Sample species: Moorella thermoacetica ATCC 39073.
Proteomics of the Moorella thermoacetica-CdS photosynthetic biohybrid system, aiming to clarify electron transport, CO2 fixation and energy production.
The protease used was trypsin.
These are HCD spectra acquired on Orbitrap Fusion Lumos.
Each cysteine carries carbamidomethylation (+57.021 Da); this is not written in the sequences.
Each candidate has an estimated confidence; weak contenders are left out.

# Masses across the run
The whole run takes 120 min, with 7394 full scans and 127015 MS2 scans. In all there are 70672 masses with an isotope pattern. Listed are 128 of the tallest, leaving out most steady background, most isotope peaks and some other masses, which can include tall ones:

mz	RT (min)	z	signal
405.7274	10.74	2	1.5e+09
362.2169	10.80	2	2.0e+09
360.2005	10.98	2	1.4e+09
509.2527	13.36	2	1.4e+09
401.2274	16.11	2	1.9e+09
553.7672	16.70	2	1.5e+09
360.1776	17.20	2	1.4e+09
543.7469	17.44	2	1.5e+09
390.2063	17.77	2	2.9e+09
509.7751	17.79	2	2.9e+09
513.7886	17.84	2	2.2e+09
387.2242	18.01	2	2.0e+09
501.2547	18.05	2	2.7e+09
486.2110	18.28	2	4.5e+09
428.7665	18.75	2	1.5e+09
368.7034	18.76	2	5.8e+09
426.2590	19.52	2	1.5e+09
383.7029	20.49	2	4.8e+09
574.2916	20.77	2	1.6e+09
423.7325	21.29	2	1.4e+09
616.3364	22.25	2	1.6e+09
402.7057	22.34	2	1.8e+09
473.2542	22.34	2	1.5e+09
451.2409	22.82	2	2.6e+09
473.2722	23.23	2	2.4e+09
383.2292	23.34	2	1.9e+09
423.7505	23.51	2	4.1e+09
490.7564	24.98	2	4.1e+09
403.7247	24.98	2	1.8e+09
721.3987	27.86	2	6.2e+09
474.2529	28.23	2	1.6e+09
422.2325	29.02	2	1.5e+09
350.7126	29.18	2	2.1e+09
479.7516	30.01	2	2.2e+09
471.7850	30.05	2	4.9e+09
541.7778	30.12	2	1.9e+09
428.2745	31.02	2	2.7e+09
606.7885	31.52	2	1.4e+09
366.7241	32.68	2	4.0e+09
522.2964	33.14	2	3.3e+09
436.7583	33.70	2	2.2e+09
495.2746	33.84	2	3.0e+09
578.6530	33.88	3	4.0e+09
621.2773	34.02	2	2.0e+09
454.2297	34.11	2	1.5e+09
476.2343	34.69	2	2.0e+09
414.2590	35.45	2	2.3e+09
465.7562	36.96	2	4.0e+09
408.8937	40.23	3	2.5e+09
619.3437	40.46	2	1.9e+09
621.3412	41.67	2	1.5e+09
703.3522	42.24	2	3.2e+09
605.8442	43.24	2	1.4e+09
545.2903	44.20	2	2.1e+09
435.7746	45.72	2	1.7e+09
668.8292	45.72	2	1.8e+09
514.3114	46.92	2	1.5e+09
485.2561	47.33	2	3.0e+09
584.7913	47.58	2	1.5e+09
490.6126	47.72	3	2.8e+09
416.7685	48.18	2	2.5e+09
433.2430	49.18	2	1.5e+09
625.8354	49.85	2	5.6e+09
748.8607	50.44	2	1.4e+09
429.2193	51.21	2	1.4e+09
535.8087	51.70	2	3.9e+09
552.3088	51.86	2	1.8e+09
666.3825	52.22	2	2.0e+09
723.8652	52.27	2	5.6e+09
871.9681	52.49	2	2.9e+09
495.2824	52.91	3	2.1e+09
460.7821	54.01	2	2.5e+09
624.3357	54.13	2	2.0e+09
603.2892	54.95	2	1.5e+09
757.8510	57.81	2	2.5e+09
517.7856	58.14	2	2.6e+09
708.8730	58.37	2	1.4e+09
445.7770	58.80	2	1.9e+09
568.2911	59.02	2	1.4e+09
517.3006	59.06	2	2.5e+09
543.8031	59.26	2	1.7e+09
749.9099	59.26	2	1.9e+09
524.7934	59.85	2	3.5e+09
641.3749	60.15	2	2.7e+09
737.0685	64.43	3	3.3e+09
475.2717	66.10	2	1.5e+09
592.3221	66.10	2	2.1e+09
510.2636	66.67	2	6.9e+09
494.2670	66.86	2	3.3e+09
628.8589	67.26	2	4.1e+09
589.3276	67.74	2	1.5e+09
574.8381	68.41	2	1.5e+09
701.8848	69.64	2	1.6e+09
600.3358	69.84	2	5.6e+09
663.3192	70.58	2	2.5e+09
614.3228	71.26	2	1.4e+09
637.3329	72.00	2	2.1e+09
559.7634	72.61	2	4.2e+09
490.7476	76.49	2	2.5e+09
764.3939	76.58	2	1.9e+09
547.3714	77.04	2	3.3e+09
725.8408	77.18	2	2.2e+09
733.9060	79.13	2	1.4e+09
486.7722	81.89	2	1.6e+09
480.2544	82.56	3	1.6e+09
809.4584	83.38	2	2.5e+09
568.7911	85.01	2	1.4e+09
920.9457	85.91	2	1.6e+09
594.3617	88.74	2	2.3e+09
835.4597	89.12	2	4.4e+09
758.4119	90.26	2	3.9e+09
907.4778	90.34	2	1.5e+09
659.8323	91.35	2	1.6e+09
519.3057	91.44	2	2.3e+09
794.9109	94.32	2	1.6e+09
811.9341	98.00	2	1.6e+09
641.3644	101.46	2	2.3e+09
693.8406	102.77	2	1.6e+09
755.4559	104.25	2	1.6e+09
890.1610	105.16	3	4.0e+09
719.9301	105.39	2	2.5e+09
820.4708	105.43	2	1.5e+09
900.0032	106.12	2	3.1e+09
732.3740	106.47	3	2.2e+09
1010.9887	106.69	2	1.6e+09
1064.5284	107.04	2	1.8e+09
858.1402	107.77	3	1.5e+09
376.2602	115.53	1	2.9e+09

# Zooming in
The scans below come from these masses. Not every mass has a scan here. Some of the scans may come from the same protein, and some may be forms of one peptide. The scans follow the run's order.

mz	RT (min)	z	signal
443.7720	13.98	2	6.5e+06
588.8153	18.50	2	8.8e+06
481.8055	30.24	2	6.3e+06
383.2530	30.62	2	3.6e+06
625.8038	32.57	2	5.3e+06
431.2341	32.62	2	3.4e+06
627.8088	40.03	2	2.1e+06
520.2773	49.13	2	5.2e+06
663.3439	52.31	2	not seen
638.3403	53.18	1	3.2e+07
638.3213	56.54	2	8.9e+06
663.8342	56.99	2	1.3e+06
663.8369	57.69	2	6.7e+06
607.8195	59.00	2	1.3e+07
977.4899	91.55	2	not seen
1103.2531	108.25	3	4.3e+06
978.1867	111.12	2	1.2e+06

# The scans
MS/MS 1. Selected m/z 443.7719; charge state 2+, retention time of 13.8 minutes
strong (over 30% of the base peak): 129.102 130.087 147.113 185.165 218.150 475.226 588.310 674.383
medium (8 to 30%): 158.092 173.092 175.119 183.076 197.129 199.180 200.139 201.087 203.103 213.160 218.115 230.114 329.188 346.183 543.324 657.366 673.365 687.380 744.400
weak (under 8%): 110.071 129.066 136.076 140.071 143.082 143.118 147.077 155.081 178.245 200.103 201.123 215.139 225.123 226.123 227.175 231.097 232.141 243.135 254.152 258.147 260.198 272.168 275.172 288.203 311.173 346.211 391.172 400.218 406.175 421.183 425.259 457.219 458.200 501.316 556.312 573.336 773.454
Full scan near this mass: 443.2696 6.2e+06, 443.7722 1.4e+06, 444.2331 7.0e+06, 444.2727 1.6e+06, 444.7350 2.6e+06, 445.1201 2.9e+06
Peptide matches:
1. LVTQVAQK, fairly high, 90%
Explained peaks: y1-H2O = 129.10; y1-NH3 = 130.09; y1 = 147.11; a2 = 185.17; b2 = 213.16; y2-NH3 = 258.15; y2 = 275.17; y3 = 346.21; int TQVA = 400.22; y5-NH3 = 556.31; y5 = 573.34; y6 = 674.38; y7 = 773.45
Probably mixed in: EAVIENGR, 2+, precursor 444.23. Ions: y1 = 175.12; b2 = 201.09; y2 = 232.14; y3 = 346.18; y4 = 475.23; y5 = 588.31; y6 = 687.38

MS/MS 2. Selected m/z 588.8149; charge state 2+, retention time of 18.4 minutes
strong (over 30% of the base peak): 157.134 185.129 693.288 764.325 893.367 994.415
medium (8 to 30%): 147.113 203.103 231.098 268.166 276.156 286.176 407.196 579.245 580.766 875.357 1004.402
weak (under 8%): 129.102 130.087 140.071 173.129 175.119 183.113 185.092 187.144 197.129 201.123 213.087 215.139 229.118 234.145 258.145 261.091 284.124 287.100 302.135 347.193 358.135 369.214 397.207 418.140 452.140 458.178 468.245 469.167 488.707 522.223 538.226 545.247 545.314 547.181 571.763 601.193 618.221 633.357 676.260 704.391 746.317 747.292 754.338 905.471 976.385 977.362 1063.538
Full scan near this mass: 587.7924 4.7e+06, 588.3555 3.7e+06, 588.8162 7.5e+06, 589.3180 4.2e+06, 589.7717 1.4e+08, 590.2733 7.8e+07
Peptide matches:
1. LSASNAAQTVSK, fairly high, 90%
Explained peaks: y1-H2O = 129.10; y1-NH3 = 130.09; y1 = 147.11; a2 = 173.13; b2-H2O = 183.11; b2 = 201.12; y2 = 234.15; y6 = 633.36; y7 = 704.39; y9 = 905.47; y11 = 1063.54
Probably mixed in: ALTEANGDMEK, 2+, precursor 589.77. Ions: b2 = 185.13; y2 = 276.16; b3 = 286.18; y3 = 407.20; y4 = 522.22; y5 = 579.25; y6 = 693.29; y7 = 764.33; y8 = 893.37; y9 = 994.42

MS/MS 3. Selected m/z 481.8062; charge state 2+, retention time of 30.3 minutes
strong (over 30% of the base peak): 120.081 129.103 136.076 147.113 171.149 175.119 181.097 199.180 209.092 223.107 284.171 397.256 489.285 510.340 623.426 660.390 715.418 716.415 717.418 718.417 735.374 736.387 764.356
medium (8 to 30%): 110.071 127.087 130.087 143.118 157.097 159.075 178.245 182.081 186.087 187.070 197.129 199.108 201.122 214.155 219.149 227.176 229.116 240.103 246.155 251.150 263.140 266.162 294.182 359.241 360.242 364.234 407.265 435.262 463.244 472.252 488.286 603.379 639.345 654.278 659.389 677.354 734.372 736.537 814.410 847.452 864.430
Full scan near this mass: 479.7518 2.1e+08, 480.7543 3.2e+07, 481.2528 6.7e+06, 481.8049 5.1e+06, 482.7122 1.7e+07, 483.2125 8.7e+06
Peptide matches:
1. EPIIIIHK, fairly high, 95%
Explained peaks: imm H = 110.07; y1-H2O = 129.10; y1-NH3 = 130.09; y1 = 147.11; a2 = 199.11; b2-H2O = 209.09; y2-H2O = 266.16; y2 = 284.17; y6-NH3^2 = 360.24; int IIH = 364.23; y3 = 397.26; b4-H2O = 435.26; y4 = 510.34; y5 = 623.43

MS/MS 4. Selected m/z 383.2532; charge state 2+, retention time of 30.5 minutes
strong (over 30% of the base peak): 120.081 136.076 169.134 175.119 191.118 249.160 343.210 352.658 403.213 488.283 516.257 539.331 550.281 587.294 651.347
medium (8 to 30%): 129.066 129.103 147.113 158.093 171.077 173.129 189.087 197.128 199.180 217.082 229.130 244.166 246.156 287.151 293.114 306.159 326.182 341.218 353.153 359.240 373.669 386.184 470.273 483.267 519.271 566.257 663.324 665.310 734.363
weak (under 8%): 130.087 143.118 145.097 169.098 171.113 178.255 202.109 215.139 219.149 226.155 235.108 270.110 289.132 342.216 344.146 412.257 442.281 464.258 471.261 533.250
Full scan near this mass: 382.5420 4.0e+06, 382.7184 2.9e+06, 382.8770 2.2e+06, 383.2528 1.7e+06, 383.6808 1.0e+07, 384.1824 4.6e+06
Peptide matches:
1. LLPVPAR, fairly high, 85%
Explained peaks: y1-NH3 = 158.09; y1 = 175.12; a2 = 199.18; y2-NH3 = 229.13; y2 = 246.16; y3-NH3 = 326.18; y3 = 343.21; y4 = 442.28; y5 = 539.33

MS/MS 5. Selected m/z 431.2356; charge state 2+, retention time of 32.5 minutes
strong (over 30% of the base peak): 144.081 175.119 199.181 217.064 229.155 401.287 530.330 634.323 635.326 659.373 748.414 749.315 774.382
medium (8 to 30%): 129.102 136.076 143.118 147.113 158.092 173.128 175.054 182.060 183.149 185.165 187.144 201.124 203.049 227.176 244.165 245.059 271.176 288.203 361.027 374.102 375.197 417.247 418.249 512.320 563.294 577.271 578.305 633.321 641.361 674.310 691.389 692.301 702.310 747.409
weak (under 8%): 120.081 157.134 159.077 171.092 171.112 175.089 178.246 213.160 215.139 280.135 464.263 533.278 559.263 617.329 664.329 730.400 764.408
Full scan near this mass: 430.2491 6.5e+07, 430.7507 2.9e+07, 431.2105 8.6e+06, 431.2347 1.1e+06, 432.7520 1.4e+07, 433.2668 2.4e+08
Peptide matches: unassigned

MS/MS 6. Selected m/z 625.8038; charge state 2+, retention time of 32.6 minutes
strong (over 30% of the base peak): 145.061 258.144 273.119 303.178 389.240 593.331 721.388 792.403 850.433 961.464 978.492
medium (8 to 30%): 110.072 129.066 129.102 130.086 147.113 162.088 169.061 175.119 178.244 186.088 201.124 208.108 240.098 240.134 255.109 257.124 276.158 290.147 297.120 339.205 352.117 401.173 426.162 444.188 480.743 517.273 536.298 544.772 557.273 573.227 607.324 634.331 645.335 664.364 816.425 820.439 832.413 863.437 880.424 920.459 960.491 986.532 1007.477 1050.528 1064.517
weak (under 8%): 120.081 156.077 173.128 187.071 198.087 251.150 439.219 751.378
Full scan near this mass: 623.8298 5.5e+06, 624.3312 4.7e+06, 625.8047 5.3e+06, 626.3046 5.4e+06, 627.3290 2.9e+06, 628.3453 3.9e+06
Peptide matches:
1. SGQQEGAGFLEK, high, 99%
Explained peaks: imm F = 120.08; int GA = 129.07; y1-H2O = 129.10; y1-NH3 = 130.09; b2 = 145.06; y1 = 147.11; int EG-H2O = 169.06; int GQ = 186.09; int EG = 187.07; b3-H2O = 255.11; int QQ = 257.12; y2-H2O = 258.14; b3 = 273.12; y2 = 276.16; y3 = 389.24; b4 = 401.17; y9-H2O^2 = 480.74; y10-H2O^2 = 544.77; y5 = 593.33; y6 = 664.36; y7 = 721.39; y8-H2O = 832.41; y8 = 850.43; y9-H2O = 960.49; y9-NH3 = 961.46; y9 = 978.49

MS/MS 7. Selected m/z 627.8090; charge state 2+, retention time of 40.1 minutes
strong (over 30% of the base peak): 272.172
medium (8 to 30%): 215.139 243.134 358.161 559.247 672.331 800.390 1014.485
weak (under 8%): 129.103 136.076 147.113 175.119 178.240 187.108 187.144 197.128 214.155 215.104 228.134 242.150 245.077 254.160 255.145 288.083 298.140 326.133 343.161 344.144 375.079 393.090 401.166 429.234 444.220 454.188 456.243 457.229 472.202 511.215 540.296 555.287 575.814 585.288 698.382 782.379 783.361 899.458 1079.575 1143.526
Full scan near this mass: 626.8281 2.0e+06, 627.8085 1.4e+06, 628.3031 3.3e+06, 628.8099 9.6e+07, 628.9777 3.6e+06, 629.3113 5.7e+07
Peptide matches: unknown

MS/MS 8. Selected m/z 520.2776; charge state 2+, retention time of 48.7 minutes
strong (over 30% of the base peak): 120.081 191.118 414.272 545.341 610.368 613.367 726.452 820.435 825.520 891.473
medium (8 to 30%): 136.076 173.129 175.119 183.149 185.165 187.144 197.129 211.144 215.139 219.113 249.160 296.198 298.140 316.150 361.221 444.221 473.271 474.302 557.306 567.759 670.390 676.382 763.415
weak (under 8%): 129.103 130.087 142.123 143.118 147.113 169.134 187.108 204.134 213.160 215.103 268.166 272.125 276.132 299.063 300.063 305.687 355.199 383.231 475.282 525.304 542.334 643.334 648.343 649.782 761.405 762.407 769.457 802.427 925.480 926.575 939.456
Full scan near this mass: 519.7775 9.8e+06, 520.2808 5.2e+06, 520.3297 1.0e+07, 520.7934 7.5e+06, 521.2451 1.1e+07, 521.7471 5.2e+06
Peptide matches: no peptide assigned
Seems to contain ions of: FAGSMAISVR, 2+, precursor 519.77. Ions: y1 = 175.12; b2 = 219.11; b3 = 276.13; y3 = 361.22; y4 = 474.30; y5 = 545.34; y6 = 676.38; y7 = 763.42; y8 = 820.44; y9 = 891.47

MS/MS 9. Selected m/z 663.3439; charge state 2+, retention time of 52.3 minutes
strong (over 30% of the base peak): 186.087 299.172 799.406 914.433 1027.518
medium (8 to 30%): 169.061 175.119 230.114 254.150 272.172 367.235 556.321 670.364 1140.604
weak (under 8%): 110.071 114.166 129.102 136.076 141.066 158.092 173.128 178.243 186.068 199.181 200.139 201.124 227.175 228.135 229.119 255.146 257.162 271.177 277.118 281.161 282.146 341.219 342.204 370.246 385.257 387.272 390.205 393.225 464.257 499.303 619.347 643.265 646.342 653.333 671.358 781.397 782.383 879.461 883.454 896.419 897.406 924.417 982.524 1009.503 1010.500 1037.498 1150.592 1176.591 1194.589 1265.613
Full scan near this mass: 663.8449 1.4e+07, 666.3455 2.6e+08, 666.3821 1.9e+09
Peptide matches:
1. ANLLDENGNLPR, high, 99%
Explained peaks: a2 = 158.09; b2-NH3 = 169.06; y1 = 175.12; b2 = 186.09; int LL-CO = 199.18; int NL-CO = 200.14; int LD-CO = 201.12; int LL = 227.18; int NL = 228.14; int LD = 229.12; y2-NH3 = 255.15; a3 = 271.18; y2 = 272.17; b3-H2O = 281.16; b3-NH3 = 282.15; b3 = 299.17; int NLL = 341.22; int LLD = 342.20; y3 = 385.26; y4 = 499.30; y5 = 556.32; y6-NH3 = 653.33; y6 = 670.36; y7-H2O = 781.40; y7-NH3 = 782.38; y7 = 799.41; y8-H2O = 896.42; y8-NH3 = 897.41; y8 = 914.43; y9-H2O = 1009.50; y9-NH3 = 1010.50; y9 = 1027.52; b10-NH3 = 1037.50; y10 = 1140.60

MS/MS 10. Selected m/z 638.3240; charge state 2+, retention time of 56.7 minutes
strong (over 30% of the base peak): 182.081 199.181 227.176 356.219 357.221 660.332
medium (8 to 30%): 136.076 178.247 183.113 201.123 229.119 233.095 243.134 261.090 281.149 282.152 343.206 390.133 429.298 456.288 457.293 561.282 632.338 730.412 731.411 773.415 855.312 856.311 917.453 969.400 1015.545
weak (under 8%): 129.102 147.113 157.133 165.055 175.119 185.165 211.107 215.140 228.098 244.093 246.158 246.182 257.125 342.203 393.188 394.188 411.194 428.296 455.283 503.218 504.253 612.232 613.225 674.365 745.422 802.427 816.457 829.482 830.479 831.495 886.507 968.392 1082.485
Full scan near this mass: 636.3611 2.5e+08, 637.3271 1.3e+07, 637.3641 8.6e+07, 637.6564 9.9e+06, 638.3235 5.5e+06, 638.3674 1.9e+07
Peptide matches:
1. MEEILGVEEAR, fairly high, 90%
Explained peaks: y1 = 175.12; a2 = 233.10; y2 = 246.16; b2 = 261.09; b3 = 390.13; b4 = 503.22; y6 = 660.33; y7 = 773.42; y8 = 886.51; y9 = 1015.55

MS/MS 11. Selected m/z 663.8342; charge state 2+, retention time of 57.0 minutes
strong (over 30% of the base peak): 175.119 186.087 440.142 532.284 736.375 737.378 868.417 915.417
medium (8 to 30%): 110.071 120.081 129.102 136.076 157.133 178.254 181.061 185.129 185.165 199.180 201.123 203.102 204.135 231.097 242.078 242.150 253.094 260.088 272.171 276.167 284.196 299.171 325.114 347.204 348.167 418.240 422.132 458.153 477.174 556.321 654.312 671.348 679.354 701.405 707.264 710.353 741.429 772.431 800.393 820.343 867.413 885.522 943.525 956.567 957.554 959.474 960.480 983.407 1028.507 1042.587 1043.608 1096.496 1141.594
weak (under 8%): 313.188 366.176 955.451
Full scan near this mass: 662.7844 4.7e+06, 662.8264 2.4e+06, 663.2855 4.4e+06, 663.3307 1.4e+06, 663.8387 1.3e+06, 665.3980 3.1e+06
Against scan 9, the neutral mass is about 0.98 Da heavier. The peaks in common include that scan's b2, b3, y1, y2 and y5. Shifted by that mass: that scan's y6 to 671.35, y7 to 800.39, y8 to 915.42, y9 to 1028.51, y10 to 1141.59.
Peptide matches:
1. ANLLDEN[Deamidated]GNLPR, high, 98%
Explained peaks: y1 = 175.12; b2 = 186.09; y2 = 272.17; b3 = 299.17; y5 = 556.32; y6 = 671.35; y7 = 800.39; y8 = 915.42; y9 = 1028.51; y10 = 1141.59

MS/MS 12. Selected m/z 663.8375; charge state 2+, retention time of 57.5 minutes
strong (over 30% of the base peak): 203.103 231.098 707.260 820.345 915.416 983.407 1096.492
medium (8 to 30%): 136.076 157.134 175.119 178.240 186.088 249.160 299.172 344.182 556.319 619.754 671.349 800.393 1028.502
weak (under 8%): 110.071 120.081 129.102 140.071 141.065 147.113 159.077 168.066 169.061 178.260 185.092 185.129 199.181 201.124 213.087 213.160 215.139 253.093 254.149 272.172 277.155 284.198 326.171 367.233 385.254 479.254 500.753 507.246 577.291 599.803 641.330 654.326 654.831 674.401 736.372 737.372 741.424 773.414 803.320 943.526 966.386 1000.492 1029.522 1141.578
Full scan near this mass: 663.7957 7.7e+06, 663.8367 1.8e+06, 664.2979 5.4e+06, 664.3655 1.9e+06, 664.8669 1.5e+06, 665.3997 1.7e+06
Same precursor as scan 11. The peaks in common include scan 11's y1, y2, y5, y6, y7, y8, y9 and y10.
Peptide matches:
1. ANLLDEN[Deamidated]GNLPR, high, 99%
Explained peaks: b2-NH3 = 169.06; y1 = 175.12; b2 = 186.09; y2 = 272.17; b3 = 299.17; y3 = 385.25; y5 = 556.32; y6-NH3 = 654.33; prec-H2O^2 = 654.83; y6 = 671.35; y7 = 800.39; y8 = 915.42; y9 = 1028.50; y10 = 1141.58

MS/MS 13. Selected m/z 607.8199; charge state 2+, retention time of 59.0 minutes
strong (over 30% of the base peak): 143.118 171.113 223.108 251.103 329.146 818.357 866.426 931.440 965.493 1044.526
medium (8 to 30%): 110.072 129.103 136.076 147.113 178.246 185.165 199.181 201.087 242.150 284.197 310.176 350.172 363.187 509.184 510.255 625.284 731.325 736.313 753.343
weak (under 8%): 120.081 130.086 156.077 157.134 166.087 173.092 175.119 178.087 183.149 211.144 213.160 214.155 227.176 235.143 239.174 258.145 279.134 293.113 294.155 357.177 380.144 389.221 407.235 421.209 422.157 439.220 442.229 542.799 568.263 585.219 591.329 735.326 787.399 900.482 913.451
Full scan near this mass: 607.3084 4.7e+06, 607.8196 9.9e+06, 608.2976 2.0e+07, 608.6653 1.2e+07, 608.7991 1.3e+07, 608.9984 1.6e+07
Peptide matches:
1. AVLLSYEEYK, high, 99%
Explained peaks: y1-H2O = 129.10; y1-NH3 = 130.09; imm Y = 136.08; a2 = 143.12; y1 = 147.11; b2 = 171.11; b3 = 284.20; y2 = 310.18; int SYE = 380.14; y3-H2O = 421.21; int YEE = 422.16; y3 = 439.22; y4 = 568.26; int YEEY = 585.22; y5 = 731.33; y6 = 818.36; y7 = 931.44; y8 = 1044.53
Probably mixed in: SYVLQDFSEK, 2+, precursor 608.30. Ions: b2 = 251.10; b3 = 350.17; y3 = 363.19; y4 = 510.26; y5 = 625.28; y6 = 753.34; y7 = 866.43; y8 = 965.49

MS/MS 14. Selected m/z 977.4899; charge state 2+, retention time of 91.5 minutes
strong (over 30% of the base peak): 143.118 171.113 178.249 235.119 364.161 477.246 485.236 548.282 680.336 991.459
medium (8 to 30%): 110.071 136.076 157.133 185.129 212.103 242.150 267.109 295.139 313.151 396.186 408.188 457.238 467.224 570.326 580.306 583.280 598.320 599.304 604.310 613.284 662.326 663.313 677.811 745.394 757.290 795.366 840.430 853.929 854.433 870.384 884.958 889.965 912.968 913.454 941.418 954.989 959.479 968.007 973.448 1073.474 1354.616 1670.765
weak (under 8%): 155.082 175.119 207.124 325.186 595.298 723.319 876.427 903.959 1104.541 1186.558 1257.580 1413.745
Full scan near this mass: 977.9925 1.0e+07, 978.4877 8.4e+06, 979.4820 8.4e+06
Peptide matches: unknown

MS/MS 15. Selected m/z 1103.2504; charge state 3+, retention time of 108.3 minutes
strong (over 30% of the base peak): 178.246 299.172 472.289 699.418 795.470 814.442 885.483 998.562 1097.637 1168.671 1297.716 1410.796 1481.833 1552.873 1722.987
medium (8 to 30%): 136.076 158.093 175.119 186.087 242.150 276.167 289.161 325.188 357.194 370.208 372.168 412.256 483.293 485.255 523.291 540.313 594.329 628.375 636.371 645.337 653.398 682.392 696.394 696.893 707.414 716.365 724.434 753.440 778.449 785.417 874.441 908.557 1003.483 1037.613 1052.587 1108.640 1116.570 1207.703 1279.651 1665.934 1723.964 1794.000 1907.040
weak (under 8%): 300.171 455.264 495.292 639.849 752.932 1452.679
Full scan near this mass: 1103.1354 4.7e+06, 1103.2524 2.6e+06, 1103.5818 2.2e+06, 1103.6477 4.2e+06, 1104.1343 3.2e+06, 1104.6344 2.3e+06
Peptide matches:
1. ALISDAVGTTLGAILGTSTLTAYIESAAGVAEGGR picked at isotope +1, low, 60%
Explained peaks: imm Y = 136.08; y1-NH3 = 158.09; y1 = 175.12; y3 = 289.16; y7 = 645.34; y8 = 716.37; y10 = 874.44; y11 = 1003.48; y12 = 1116.57; y13 = 1279.65

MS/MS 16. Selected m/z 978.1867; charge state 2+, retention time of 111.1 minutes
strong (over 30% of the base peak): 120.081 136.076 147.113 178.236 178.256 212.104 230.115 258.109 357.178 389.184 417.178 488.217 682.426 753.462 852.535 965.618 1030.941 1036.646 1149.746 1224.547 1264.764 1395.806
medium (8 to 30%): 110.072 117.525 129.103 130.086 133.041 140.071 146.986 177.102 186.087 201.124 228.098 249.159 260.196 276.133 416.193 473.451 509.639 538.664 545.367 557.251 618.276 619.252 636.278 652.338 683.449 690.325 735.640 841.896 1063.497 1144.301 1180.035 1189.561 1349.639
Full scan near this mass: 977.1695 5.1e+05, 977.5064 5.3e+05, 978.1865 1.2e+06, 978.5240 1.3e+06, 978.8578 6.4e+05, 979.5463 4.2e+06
Peptide matches: no reliable match

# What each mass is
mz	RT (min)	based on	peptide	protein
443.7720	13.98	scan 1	LVTQVAQK	Antitoxin (Q2RG18)
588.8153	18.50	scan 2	LSASNAAQTVSK	Antitoxin (Q2RG18)
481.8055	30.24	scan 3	EPIIIIHK	Antitoxin (Q2RG18)
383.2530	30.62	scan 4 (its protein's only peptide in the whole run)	LLPVPAR	ABC-2 family transporter protein (Q2RJB2) (rests on one peptide)
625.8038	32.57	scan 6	SGQQEGAGFLEK	Xanthine/uracil/vitamin C permease (Q2RJ43)
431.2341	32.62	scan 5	unknown	-
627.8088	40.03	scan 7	unknown	-
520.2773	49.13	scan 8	unknown	-
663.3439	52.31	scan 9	ANLLDENGNLPR	Xanthine/uracil/vitamin C permease (Q2RJ43)
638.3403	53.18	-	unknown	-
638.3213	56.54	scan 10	MEEILGVEEAR	Antitoxin (Q2RG18)
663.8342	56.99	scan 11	ANLLDEN[Deamidated]GNLPR	Xanthine/uracil/vitamin C permease (Q2RJ43)
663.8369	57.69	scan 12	ANLLDEN[Deamidated]GNLPR	Xanthine/uracil/vitamin C permease (Q2RJ43)
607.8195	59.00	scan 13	AVLLSYEEYK	Antitoxin (Q2RG18)
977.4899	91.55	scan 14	unknown	-
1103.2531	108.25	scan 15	ALISDAVGTTLGAILGTSTLTAYIESAAGVAEGGR picked at isotope +1 (uncertain)	Xanthine/uracil/vitamin C permease (Q2RJ43), if the peptide is right
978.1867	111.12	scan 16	unknown	-

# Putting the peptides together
- Scans 1, 2, 3, 10 and 13: 5 peptides of Antitoxin (Moth_2334, Q2RG18). These scans cover residues 59-69, 75-82, 84-91, 96-105 and 110-121 of its 150 residues.
- Scans 6, 9, 11 and 12: 2 peptides of Xanthine/uracil/vitamin C permease (Moth_1232, Q2RJ43). These scans cover residues 2-13 and 279-290 of its 441 residues. Scan 15 may belong here too.